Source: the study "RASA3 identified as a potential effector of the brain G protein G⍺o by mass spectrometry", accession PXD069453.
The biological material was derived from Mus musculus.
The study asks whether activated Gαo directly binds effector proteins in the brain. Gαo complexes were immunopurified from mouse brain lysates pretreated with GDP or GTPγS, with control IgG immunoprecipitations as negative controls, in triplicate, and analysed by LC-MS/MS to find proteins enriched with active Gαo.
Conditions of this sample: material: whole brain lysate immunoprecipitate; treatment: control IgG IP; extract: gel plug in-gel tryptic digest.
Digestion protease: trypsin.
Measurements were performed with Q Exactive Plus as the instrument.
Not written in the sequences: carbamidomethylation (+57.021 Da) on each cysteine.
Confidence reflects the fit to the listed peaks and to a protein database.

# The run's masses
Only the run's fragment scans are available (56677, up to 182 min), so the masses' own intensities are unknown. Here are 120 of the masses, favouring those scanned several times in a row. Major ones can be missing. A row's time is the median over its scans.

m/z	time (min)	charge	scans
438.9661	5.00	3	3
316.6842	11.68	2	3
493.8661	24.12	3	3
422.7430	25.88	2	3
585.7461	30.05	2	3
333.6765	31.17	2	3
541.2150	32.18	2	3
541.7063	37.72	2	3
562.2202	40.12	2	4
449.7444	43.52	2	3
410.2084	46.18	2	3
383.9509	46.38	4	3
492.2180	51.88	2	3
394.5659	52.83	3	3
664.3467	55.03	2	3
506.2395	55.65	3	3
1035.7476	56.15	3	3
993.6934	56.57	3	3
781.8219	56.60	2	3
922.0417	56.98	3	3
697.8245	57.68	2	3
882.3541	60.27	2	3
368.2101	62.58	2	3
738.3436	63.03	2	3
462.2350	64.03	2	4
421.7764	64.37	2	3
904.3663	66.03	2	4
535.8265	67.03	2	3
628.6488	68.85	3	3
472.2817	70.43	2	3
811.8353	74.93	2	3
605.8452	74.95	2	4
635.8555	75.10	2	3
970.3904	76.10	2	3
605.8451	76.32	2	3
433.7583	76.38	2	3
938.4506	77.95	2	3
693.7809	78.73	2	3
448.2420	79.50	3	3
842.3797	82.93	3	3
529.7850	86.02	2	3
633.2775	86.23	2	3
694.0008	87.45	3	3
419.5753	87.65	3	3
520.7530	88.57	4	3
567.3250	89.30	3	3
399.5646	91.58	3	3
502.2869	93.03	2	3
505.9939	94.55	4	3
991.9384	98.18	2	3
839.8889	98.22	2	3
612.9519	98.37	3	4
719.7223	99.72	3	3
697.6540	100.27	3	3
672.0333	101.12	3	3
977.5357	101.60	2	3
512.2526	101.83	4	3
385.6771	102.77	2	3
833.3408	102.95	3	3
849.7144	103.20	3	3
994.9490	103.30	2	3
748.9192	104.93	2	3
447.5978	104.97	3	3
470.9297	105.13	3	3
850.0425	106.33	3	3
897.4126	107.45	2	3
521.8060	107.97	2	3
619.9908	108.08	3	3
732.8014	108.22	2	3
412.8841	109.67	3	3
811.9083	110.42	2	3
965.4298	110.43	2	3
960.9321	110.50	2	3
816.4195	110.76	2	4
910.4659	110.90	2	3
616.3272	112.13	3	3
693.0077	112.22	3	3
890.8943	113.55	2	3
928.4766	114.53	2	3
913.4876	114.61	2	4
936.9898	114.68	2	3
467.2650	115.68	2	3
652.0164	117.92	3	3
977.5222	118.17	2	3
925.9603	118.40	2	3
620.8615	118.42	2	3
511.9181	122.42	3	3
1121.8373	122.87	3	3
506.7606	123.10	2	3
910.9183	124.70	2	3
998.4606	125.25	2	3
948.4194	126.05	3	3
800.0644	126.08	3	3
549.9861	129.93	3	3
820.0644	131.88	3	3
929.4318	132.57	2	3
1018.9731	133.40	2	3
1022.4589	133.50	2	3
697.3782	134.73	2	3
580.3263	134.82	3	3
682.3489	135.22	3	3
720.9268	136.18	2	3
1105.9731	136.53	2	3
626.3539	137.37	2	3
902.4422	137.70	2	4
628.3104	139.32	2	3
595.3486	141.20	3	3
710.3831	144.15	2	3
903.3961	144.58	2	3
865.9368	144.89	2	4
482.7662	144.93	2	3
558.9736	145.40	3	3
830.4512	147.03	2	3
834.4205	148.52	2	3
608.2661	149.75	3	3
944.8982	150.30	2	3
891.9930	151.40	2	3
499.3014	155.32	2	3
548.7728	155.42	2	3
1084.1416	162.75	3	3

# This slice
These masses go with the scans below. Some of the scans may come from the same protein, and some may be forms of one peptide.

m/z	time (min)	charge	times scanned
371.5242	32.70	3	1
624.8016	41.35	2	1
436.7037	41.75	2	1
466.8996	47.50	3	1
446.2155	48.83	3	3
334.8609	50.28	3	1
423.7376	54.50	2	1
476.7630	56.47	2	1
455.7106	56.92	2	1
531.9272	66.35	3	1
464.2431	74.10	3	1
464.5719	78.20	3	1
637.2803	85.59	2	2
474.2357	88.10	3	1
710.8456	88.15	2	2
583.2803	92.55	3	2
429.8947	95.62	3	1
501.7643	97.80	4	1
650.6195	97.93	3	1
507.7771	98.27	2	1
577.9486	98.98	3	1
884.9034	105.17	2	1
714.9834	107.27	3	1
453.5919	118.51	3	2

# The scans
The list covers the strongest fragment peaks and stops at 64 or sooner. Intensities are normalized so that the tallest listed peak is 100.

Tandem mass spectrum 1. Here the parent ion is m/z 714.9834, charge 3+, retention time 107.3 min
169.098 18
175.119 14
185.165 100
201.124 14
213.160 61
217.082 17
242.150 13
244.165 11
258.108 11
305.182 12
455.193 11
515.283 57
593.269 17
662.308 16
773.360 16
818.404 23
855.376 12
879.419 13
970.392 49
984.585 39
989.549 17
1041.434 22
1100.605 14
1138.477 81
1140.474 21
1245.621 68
Matched peaks:
mz,ion
305.182,y3
593.269,y5
855.376,y7
970.392,y8
1041.434,y9
1138.477,y10
242.150,b2
773.360,b7
Peptide call: LQM[+15.9949]PVMGMTPADDFCQGTK
Chance of being right: 45%
Next best: LQMPVM[+15.9949]GMTPADDFCQGTK - 30%; LQMPVMGM[+15.9949]TPADDFCQGTK - 15%
Too few site-determining ions to place the modification firmly.

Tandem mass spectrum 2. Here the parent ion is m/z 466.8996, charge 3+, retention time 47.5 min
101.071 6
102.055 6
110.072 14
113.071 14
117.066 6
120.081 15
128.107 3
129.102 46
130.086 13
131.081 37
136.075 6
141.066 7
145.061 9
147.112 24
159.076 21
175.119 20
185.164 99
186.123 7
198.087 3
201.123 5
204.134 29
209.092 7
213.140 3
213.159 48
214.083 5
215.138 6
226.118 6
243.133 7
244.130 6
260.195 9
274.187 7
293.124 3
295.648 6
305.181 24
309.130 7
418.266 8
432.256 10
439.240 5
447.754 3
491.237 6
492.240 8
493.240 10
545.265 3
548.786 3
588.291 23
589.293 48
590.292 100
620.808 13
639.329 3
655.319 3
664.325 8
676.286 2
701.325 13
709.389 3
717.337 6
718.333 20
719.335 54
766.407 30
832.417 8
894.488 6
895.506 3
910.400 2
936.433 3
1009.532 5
Matched peaks:
mz,ion
147.112,y1
204.134,y2
305.181,y3
418.266,y4
709.389,y7
766.407,y8
447.754,y9^2
1009.532,y10
548.786,y11^2
620.808,y13^2
664.325,y14^2
159.076,b2
129.102,y1-H2O
130.086,y1-NH3
186.123,y2-H2O
201.123,y4-NH3^2
439.240,y9-NH3^2
655.319,y14-H2O^2
141.066,b2-H2O
198.087,b3-H2O
131.081,a2
120.081,immonium F
Peptide call: ASGSSDKGGSFLTGK
Chance of being right: 99%

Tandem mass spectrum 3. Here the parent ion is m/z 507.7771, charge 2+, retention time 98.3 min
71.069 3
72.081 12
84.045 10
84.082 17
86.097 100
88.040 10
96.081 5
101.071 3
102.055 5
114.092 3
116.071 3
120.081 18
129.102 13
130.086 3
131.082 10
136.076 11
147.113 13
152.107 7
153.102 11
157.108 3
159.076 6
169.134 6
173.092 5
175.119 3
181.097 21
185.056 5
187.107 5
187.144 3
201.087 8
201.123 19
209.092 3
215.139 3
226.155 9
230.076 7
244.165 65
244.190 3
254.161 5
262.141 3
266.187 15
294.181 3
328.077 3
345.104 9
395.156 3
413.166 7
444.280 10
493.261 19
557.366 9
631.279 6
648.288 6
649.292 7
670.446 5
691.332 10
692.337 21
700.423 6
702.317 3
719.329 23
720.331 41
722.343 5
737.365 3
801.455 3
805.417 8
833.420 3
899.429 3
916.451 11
Matched peaks:
mz,ion
147.113,y1
244.165,y2
444.280,y4
557.366,y5
670.446,y6
230.076,b2
345.104,b3
129.102,y1-H2O
130.086,y1-NH3
226.155,y2-H2O
328.077,b3-NH3
88.040,a1
84.082,immonium K-NH3
86.097,immonium L/I
Peptide call: DNDLISLPK
Chance of being right: 99%

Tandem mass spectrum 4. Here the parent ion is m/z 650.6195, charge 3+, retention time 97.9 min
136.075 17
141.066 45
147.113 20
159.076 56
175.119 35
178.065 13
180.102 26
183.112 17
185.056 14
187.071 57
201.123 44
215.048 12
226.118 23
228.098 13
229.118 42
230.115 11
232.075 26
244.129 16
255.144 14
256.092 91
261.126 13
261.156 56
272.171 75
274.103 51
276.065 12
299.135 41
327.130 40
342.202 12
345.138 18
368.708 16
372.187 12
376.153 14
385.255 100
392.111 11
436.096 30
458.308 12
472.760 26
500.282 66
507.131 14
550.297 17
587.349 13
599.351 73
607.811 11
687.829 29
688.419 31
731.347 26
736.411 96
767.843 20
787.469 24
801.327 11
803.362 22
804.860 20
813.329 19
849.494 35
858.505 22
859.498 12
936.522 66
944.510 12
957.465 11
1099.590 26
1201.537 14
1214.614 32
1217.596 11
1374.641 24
Matched peaks:
mz,ion
175.119,y1
272.171,y2
385.255,y3
500.282,y4
599.351,y5
736.411,y6
368.708,y6^2
849.494,y7
936.522,y8
1099.590,y9
550.297,y9^2
1214.614,y10
607.811,y10^2
1374.641,y11
687.829,y11^2
767.843,y12^2
803.362,y13^2
187.071,b2
274.103,b3
345.138,b4
255.144,y2-NH3
256.092,b3-H2O
327.130,b4-H2O
159.076,a2
183.112,internal SL-H2O
201.123,internal SL
229.118,internal DI
230.115,internal SAA
232.075,internal AC
276.065,internal CD
436.096,internal CCD
507.131,internal ACCD
136.075,immonium Y
Peptide call: ADSAACCDYSLHVDIPR
Chance of being right: 99%

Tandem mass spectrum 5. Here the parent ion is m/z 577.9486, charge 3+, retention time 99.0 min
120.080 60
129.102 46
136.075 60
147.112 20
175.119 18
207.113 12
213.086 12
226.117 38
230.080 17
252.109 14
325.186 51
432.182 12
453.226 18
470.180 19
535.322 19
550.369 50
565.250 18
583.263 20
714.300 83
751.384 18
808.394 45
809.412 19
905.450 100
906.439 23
Matched peaks:
mz,ion
147.112,y1
808.394,y8
905.450,y9
453.226,y9^2
252.109,b3
470.180,b5
583.263,b6
714.300,b7
129.102,y1-H2O
565.250,b6-H2O
906.439,b9-H2O
136.075,immonium Y
Peptide call: GGHMSLMLPGYNQAAGK
Chance of being right: 99%

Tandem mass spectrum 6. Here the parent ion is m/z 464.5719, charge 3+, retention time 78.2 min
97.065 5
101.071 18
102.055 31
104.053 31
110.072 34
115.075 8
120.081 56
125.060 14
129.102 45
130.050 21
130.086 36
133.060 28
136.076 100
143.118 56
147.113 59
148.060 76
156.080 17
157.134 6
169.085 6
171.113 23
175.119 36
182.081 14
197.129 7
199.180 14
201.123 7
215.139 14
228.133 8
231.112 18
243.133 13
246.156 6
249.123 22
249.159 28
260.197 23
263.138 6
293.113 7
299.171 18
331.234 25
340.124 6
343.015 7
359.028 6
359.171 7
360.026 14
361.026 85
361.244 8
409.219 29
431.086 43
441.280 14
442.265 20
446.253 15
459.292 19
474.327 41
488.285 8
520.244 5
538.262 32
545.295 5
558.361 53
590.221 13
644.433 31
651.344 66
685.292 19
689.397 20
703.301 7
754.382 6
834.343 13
Matched peaks:
mz,ion
147.113,y1
260.197,y2
331.234,y3
459.292,y4
558.361,y5
689.397,y6
590.221,b5
703.301,b6
834.343,b7
129.102,y1-H2O
130.086,y1-NH3
441.280,y4-H2O
442.265,y4-NH3
685.292,b6-H2O
299.171,internal VQA
340.124,internal SHN[+0.9840]
101.071,immonium Q
104.053,immonium M
110.072,immonium H
136.076,immonium Y
Peptide call: YSHN[+0.9840]SLMVQAIK
Chance of being right: 90%

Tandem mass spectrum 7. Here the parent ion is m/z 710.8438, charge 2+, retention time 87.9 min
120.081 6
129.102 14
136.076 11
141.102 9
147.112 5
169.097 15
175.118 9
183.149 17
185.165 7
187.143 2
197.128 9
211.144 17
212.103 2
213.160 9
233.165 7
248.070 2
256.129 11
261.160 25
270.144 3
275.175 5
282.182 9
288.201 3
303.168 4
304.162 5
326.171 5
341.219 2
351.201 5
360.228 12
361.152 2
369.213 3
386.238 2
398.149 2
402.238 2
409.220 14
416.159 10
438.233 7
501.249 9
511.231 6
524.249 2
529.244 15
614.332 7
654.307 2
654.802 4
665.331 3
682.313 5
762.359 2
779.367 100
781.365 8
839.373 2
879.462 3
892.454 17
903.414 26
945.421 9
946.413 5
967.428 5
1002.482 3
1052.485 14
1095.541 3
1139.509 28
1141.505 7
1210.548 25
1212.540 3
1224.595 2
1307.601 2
Matched peaks:
mz,ion
175.118,y1
409.220,y3
524.249,y4
682.313,y6
779.367,y7
892.454,y8
1052.485,y9
1139.509,y10
1210.548,y11
1307.601,y12
654.307,y12^2
211.144,b2
282.182,b3
369.213,b4
529.244,b5
351.201,b4-H2O
511.231,b5-H2O
183.149,a2
341.219,a4
501.249,a5
141.102,internal PA-CO
169.097,internal PA
248.070,internal SC
256.129,internal PAS
361.152,internal SCL
416.159,internal PASC
120.081,immonium F
Peptide call: LPASCLPASDSFR
Chance of being right: 90%

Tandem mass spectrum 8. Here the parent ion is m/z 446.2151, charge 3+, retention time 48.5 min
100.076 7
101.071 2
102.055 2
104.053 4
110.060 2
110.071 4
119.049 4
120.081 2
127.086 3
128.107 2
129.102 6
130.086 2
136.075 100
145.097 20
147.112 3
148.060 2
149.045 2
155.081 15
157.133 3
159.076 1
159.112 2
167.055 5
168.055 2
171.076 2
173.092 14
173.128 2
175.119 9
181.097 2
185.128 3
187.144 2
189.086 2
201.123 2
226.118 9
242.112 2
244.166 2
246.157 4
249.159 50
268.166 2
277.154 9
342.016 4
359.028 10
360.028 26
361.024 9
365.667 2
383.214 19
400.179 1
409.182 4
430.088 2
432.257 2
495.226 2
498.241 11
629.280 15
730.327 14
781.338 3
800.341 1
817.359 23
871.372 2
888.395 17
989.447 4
Matched peaks:
mz,ion
175.119,y1
246.157,y2
383.214,y3
498.241,y4
629.280,y5
730.327,y6
365.667,y6^2
817.359,y7
409.182,y7^2
888.395,y8
989.447,y9
495.226,y9^2
277.154,b2
400.179,y7-H2O^2
871.372,y8-NH3
249.159,a2
145.097,internal AT-CO
155.081,internal AT-H2O
157.133,internal LA-CO
159.076,internal AS
171.076,internal ST-H2O
173.092,internal AT
185.128,internal LA
189.086,internal ST
104.053,immonium M
110.071,immonium H
136.075,immonium Y
Peptide call: YLATASTMDHAR
Chance of being right: 99%

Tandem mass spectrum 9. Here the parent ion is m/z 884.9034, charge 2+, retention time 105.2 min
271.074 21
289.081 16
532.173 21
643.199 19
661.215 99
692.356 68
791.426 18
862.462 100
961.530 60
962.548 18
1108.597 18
Matched peaks:
mz,ion
692.356,y7
791.426,y8
862.462,y9
961.530,y10
1108.597,y11
289.081,b2
532.173,b4
661.215,b5
271.074,b2-H2O
643.199,b5-H2O
Peptide call: [+26.0157]-M[+15.9949]DENEFVAVTSTNAAK
Chance of being right: 40%

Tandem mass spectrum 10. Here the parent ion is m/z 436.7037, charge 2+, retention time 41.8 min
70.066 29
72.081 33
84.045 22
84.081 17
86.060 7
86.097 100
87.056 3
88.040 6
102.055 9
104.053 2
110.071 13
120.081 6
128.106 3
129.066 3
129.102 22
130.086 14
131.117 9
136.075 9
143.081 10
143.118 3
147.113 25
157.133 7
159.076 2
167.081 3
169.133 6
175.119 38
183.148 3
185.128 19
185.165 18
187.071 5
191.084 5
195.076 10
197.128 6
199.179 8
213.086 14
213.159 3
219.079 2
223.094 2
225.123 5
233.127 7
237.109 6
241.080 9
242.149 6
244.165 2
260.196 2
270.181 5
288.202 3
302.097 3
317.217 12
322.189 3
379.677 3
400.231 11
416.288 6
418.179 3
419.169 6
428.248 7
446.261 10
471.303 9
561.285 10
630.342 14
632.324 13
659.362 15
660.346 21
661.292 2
Matched peaks:
mz,ion
147.113,y1
260.196,y2
317.217,y3
446.261,y4
561.285,y5
632.324,y6
241.080,b2
129.102,y1-H2O
130.086,y1-NH3
428.248,y4-H2O
84.045,a1
213.086,a2
302.097,internal DEG
84.081,immonium K-NH3
86.097,immonium L/I
88.040,immonium D
102.055,immonium E
Peptide call: [-17.0265]-QEADEGLK
Chance of being right: 99%

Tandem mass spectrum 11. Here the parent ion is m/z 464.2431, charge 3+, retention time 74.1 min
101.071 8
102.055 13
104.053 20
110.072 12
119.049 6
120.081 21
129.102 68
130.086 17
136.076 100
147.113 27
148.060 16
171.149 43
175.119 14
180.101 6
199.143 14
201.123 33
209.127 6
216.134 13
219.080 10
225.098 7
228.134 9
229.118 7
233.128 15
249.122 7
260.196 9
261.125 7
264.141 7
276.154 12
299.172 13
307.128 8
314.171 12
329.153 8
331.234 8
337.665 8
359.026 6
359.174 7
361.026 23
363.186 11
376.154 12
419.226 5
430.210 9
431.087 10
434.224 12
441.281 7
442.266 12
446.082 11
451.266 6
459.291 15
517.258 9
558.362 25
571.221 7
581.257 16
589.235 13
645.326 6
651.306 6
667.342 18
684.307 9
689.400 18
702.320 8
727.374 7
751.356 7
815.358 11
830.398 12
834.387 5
Compared with scan 6, the neutral mass is about 0.99 Da lighter. Recurring here: that scan's y1, y2, y3, y4, y5 and y6. Shifted by that mass: that scan's b5 to 589.235, b6 to 702.320.
Matched peaks:
mz,ion
147.113,y1
260.196,y2
331.234,y3
459.291,y4
558.362,y5
689.400,y6
589.235,b5
702.320,b6
129.102,y1-H2O
130.086,y1-NH3
441.281,y4-H2O
442.266,y4-NH3
571.221,b5-H2O
684.307,b6-H2O
299.172,internal VQA
359.174,internal MVQ
430.210,internal MVQA
101.071,immonium Q
104.053,immonium M
110.072,immonium H
136.076,immonium Y
Peptide call: YSHNSLMVQAIK
Chance of being right: 99%

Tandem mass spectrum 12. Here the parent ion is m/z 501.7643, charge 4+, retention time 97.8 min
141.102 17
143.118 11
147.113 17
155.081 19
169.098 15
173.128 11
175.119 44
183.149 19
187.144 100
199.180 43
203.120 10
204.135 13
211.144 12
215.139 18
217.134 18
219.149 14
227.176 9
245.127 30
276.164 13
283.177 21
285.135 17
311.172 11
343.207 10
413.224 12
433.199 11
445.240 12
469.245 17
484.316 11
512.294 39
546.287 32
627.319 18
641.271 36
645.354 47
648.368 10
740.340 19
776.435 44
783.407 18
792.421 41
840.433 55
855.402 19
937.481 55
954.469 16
Matched peaks:
mz,ion
175.119,y1
276.164,y2
413.224,y3
512.294,y4
627.319,y5
783.407,y7
840.433,y8
937.481,y9
469.245,y9^2
215.139,b2
855.402,b8
954.469,b9
187.144,a2
155.081,internal PG
183.149,internal LP-CO
211.144,internal LP
311.172,internal PGGV
Peptide call: TIDAHGLM[+15.9949]VLPGGVDVHTR
Chance of being right: 99%

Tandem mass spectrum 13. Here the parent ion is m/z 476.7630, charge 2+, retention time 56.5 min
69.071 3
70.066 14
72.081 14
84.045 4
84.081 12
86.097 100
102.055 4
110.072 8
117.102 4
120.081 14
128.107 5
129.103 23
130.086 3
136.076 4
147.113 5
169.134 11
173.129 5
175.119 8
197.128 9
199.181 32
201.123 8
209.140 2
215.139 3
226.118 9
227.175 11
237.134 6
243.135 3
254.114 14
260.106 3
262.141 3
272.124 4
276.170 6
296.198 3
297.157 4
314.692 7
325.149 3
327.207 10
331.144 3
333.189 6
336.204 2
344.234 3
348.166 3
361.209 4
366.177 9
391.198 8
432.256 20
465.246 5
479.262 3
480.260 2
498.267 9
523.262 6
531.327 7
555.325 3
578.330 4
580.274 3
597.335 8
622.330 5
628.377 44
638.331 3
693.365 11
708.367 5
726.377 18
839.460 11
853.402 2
Matched peaks:
mz,ion
175.119,y1
333.189,y3
432.256,y4
531.327,y5
628.377,y6
314.692,y6^2
254.114,b3
325.149,b4
84.045,a1
226.118,a3
297.157,a4
296.198,internal PVV
70.066,immonium P
72.081,immonium V
Peptide call: [-17.0265]-QAAAPVVSAR
Chance of being right: 99%
Likely also present: ILEVHVDK (2+), giving y1 147.113, b2 227.175, y2 262.141, y3 361.209, y4 498.267, y5 597.335, y6 726.377, y7 839.460

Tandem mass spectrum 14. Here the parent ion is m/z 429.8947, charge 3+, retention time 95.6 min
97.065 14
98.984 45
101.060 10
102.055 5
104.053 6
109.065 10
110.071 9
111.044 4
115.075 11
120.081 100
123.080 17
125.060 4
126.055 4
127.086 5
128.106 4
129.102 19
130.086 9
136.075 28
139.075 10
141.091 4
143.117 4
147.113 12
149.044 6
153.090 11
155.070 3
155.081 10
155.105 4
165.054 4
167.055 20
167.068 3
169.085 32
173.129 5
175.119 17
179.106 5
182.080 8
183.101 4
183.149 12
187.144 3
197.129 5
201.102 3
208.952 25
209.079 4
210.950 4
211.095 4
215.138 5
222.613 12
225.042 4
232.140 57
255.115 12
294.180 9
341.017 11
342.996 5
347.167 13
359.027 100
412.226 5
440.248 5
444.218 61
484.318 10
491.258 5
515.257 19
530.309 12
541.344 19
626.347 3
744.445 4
Matched peaks:
mz,ion
175.119,y1
232.140,y2
347.167,y3
444.218,y4
222.613,y4^2
515.257,y5
155.081,b2
440.248,b5
626.347,b7
127.086,a2
120.081,immonium F
Peptide call: GPITAVSFAPDGR
Chance of being right: 99%

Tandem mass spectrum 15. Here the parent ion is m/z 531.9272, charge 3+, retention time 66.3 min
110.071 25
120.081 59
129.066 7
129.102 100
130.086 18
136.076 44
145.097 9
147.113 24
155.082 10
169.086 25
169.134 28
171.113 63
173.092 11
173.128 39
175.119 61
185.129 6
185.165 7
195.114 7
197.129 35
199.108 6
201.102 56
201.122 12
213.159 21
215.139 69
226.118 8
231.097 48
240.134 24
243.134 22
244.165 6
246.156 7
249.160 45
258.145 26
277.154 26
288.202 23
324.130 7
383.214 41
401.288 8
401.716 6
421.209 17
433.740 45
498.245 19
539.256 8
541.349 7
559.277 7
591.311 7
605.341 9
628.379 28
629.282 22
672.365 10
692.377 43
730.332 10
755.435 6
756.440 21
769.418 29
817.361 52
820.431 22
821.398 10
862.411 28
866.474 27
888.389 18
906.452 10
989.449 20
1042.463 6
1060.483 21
Relative to scan 8, the neutral mass is about 257.14 Da heavier. Recurring here: scan 8's y1, y2, y3, y4, y5, y6, y7 and y9.
Matched peaks:
mz,ion
175.119,y1
246.156,y2
383.214,y3
498.245,y4
629.282,y5
730.332,y6
817.361,y7
989.449,y9
1060.483,y10
258.145,b2
421.209,b3
240.134,b2-H2O
324.130,internal DHA
110.071,immonium H
136.076,immonium Y
Peptide call: [+42.0106]-SKYLATASTMDHAR
Chance of being right: 85%

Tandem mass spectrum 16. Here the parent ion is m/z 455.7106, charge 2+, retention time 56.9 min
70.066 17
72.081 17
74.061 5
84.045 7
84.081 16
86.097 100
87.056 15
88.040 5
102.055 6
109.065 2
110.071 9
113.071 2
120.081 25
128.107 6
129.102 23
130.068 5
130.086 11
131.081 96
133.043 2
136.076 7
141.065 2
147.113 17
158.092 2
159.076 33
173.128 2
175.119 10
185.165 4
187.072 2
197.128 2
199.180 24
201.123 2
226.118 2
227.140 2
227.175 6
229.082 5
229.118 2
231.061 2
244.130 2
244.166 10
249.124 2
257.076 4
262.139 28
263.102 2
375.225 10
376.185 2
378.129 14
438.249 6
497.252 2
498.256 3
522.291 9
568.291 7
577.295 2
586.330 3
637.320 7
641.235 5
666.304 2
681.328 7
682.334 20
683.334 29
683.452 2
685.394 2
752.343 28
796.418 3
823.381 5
Matched peaks:
mz,ion
147.113,y1
262.139,y2
375.225,y3
522.291,y4
637.320,y5
752.343,y6
823.381,y7
159.076,b2
129.102,y1-H2O
130.086,y1-NH3
244.130,y2-H2O
141.065,b2-H2O
131.081,a2
187.072,internal AD
201.123,internal ID-CO
229.118,internal ID
231.061,internal DD
263.102,internal DF
376.185,internal DFI
378.129,internal DDF
84.081,immonium K-NH3
86.097,immonium L/I
88.040,immonium D
120.081,immonium F
Peptide call: SADDFIDK
Chance of being right: 99%

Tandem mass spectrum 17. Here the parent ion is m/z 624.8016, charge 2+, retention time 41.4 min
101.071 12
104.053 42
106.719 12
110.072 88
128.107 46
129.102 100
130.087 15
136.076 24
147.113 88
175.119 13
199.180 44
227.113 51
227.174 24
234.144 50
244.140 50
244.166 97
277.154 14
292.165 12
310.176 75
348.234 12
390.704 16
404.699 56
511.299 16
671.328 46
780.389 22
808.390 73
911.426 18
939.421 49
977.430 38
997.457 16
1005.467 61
Matched peaks:
mz,ion
147.113,y1
310.176,y2
1005.467,y8
244.140,b2
511.299,b5
671.328,b6
808.390,b7
404.699,b7^2
939.421,b8
129.102,y1-H2O
130.087,y1-NH3
292.165,y2-H2O
227.113,b2-NH3
780.389,a7
104.053,immonium M
110.072,immonium H
136.076,immonium Y
Peptide call: SRPGLCHMYK
Chance of being right: 99%

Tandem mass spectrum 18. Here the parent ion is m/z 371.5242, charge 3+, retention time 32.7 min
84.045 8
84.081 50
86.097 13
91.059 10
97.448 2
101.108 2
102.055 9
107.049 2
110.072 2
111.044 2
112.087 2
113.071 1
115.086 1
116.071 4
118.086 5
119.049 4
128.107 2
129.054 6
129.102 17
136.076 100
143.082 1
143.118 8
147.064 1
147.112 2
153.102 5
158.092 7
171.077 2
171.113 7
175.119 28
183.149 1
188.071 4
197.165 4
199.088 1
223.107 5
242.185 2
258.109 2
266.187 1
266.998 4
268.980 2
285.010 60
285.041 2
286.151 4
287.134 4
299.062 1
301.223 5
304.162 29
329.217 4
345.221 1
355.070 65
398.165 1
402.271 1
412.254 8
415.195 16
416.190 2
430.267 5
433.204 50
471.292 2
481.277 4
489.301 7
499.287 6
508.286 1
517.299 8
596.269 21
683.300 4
Matched peaks:
mz,ion
175.119,y1
304.162,y2
433.204,y3
596.269,y4
683.300,y5
242.185,b2
329.217,b3
430.267,b4
517.299,b5
158.092,y1-NH3
286.151,y2-H2O
287.134,y2-NH3
415.195,y3-H2O
412.254,b4-H2O
499.287,b5-H2O
101.108,a1
301.223,a3
402.271,a4
489.301,a5
84.045,immonium E-H2O
84.081,immonium K-NH3
86.097,immonium L/I
102.055,immonium E
112.087,immonium R-NH3
136.076,immonium Y
Peptide call: KISTSYEER
Chance of being right: 99%

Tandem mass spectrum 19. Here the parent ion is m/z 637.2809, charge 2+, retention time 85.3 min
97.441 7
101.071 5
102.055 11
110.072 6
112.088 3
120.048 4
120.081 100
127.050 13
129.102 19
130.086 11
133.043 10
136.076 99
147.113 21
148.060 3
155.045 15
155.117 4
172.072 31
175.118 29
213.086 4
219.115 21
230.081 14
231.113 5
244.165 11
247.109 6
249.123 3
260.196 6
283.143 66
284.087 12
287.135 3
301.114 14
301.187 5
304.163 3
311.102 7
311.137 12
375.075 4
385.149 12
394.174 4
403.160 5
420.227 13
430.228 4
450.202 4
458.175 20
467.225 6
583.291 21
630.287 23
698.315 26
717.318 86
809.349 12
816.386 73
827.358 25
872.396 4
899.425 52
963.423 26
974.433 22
Matched peaks:
mz,ion
175.118,y1
304.163,y2
467.225,y3
630.287,y4
717.318,y5
816.386,y6
963.423,y7
311.137,b2
458.175,b3
287.135,y2-NH3
450.202,y3-NH3
899.425,y7-CH4SO
394.174,b3-CH4SO
283.143,a2
219.115,internal M[+15.9949]V-CO
247.109,internal M[+15.9949]V
102.055,immonium E
112.088,immonium R-NH3
120.081,immonium F
136.076,immonium Y
Peptide call: FYM[+15.9949]VSYYER
Chance of being right: 99%

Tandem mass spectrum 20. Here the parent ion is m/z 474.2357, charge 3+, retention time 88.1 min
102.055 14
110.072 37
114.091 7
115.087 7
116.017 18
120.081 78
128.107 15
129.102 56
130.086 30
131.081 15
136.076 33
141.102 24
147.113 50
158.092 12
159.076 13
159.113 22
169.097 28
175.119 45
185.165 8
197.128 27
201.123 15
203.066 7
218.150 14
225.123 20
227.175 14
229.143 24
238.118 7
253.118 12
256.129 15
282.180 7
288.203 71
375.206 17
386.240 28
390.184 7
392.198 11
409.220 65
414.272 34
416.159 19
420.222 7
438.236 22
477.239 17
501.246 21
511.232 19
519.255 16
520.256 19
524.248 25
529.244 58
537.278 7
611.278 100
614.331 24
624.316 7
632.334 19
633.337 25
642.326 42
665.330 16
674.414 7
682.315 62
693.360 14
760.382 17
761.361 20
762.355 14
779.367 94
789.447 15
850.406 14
The same neutral mass as scan 7, in a different charge state and at about the same time. Shared peaks include that scan's b3, b5, y1, y3, y4, y6 and y7.
Matched peaks:
mz,ion
175.119,y1
409.220,y3
524.248,y4
611.278,y5
682.315,y6
779.367,y7
390.184,y7^2
282.180,b3
529.244,b5
642.326,b6
158.092,y1-NH3
392.198,y3-NH3
761.361,y7-H2O
511.232,b5-H2O
624.316,b6-H2O
501.246,a5
614.331,a6
131.081,internal AS-CO
141.102,internal PA-CO
159.076,internal AS
169.097,internal PA
203.066,internal SD
238.118,internal PAS-H2O
256.129,internal PAS
416.159,internal PASC
120.081,immonium F
Peptide call: LPASCLPASDSFR
Chance of being right: 99%

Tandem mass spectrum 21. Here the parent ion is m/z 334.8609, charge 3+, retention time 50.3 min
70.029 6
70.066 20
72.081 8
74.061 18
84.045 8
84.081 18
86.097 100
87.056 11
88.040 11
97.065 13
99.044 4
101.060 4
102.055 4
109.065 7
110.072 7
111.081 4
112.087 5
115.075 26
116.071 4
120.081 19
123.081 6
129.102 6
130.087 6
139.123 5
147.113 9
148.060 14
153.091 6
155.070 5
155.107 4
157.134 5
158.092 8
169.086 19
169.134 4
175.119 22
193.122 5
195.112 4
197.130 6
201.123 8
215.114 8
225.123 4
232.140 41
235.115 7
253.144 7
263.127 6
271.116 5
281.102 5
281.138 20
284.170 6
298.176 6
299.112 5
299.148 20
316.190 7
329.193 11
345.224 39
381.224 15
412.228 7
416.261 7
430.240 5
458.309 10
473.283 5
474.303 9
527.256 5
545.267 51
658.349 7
Matched peaks:
mz,ion
175.119,y1
232.140,y2
345.224,y3
458.309,y4
329.193,b3
430.240,b4
545.267,b5
658.349,b6
158.092,y1-NH3
215.114,y2-NH3
412.228,b4-H2O
527.256,b5-H2O
74.061,immonium T
86.097,immonium L/I
88.040,immonium D
112.087,immonium R-NH3
Peptide call: RTATDLIGR
Chance of being right: 99%

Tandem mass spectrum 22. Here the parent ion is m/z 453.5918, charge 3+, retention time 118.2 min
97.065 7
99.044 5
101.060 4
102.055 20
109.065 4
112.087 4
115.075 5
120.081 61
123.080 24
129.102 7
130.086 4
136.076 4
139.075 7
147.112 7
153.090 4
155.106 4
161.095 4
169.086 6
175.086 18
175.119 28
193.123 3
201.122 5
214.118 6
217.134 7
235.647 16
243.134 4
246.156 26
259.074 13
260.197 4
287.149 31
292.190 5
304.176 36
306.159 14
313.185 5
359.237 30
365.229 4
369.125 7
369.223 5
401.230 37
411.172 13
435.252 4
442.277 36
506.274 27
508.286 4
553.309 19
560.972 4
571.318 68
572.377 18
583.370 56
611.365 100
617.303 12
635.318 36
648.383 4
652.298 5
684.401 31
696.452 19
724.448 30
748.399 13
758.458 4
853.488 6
Matched peaks:
mz,ion
175.119,y1
246.156,y2
359.237,y3
506.274,y4
635.318,y5
748.399,y6
304.176,b2
401.230,b3
611.365,b5
724.448,b6
853.488,b7
442.277,y4-CH4SO
571.318,y5-CH4SO
617.303,y5-H2O
684.401,y6-CH4SO
287.149,b2-NH3
583.370,a5
696.452,a6
243.134,internal LE
102.055,immonium E
112.087,immonium R-NH3
120.081,immonium F
Peptide call: FRPPLLEM[+15.9949]LAR
Chance of being right: 99%

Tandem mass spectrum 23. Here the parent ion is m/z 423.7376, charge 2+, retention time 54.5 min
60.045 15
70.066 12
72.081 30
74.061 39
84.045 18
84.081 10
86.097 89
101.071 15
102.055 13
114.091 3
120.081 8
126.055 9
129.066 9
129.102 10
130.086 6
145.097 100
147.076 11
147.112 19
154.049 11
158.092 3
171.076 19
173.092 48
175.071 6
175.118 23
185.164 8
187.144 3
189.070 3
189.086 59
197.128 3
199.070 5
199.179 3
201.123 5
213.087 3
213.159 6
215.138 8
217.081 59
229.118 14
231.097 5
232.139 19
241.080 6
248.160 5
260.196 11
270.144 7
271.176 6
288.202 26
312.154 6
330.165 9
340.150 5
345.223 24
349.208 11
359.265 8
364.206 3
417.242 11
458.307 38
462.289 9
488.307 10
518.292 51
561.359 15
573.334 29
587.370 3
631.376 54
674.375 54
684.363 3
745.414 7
Relative to scan 21, the neutral mass is about 156.10 Da lighter. The peaks in common include scan 21's y1, y2, y3 and y4. Shifted by that mass: that scan's b3 to 173.092 (b2 here).
Matched peaks:
mz,ion
175.118,y1
232.139,y2
345.223,y3
458.307,y4
573.334,y5
674.375,y6
745.414,y7
173.092,b2
158.092,y1-NH3
364.206,y7-H2O^2
74.061,a1
145.097,a2
189.086,internal TD-CO
199.070,internal TD-H2O
201.123,internal DL-CO
217.081,internal TD
229.118,internal DL
312.154,internal TDL-H2O
330.165,internal TDL
86.097,immonium L/I
Peptide call: TATDLIGR
Chance of being right: 99%

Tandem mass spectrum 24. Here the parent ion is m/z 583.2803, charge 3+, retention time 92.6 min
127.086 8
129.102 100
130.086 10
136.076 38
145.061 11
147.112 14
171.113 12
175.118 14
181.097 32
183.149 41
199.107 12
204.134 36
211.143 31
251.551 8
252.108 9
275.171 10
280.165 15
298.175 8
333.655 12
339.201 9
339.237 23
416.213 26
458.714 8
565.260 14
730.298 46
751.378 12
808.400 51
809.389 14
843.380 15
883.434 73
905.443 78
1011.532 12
Against scan 5, the neutral mass is about 16.00 Da heavier. Recurring here: that scan's b3, y1, y8 and y9. Moved by the same mass: scan 5's b7 to 730.298.
Matched peaks:
mz,ion
147.112,y1
204.134,y2
275.171,y3
751.378,y7
808.400,y8
905.443,y9
252.108,b3
730.298,b7
843.380,b8
129.102,y1-H2O
130.086,y1-NH3
565.260,b6-H2O
183.149,internal LP-CO
211.143,internal LP
136.076,immonium Y
Peptide call: GGHMSLM[+15.9949]LPGYNQAAGK
Chance of being right: 80%
Next best: GGHM[+15.9949]SLMLPGYNQAAGK - 20%
Too few site-determining ions to place the modification firmly.

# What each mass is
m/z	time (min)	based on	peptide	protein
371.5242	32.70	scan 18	KISTSYEER	Wdr7
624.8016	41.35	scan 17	SRPGLCHMYK	Mbp
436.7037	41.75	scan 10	[-17.0265]-QEADEGLK	Wdr7
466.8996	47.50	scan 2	ASGSSDKGGSFLTGK	Wdr7
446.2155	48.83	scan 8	YLATASTMDHAR	Mbp (or a close relative)
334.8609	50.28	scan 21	RTATDLIGR	Wdr7
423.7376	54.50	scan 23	TATDLIGR	Wdr7
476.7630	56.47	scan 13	[-17.0265]-QAAAPVVSAR	Wdr7
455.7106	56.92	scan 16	SADDFIDK	Nckap1
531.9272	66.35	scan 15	[+42.0106]-SKYLATASTMDHAR	Mbp (or a close relative)
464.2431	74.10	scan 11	YSHNSLMVQAIK	Wdr7
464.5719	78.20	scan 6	YSHN[+0.9840]SLMVQAIK	Wdr7
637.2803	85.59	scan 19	FYM[+15.9949]VSYYER	Wdr7
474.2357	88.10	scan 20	LPASCLPASDSFR	Wdr7
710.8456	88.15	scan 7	LPASCLPASDSFR	Wdr7
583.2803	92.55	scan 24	GGHMSLM[+15.9949]LPGYNQAAGK (site uncertain)	Wdr7
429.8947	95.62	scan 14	GPITAVSFAPDGR	Wdr7
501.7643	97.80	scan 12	TIDAHGLM[+15.9949]VLPGGVDVHTR	Dpysl4
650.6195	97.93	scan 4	ADSAACCDYSLHVDIPR	Dpysl4
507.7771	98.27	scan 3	DNDLISLPK	Rsu1
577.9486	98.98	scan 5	GGHMSLMLPGYNQAAGK	Wdr7
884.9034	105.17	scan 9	[+26.0157]-M[+15.9949]DENEFVAVTSTNAAK (only a guess)	Dpysl4, if the peptide is right
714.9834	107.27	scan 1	LQM[+15.9949]PVMGMTPADDFCQGTK (site uncertain)	Dpysl4
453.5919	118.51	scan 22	FRPPLLEM[+15.9949]LAR	Wdr7

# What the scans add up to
- Scans 1, 4 and 12: 3 peptides of Dihydropyrimidinase-related protein 4 (Dpysl4, O35098). These scans cover residues 57-94 and 127-143 of its 572 residues. Scan 9 may belong here too.
- Scans 2, 5, 6, 7, 10, 11, 13, 14, 18, 19, 20, 21, 22, 23 and 24: 12 peptides of WD repeat-containing protein 7 (Wdr7, Q920I9). These scans cover residues 285-297, 365-372, 669-680, 723-737, 841-857, 949-958, 1003-1013, 1111-1119, 1198-1206, 1355-1363 and 1394-1406 of its 1489 residues.
- Scans 8, 15 and 17: 3 peptides of Isoform 4 of Myelin basic protein (Mbp, P04370-4). These scans cover residues 11-24 and 74-83 of its 195 residues. 2 of the peptides could also come from a close relative.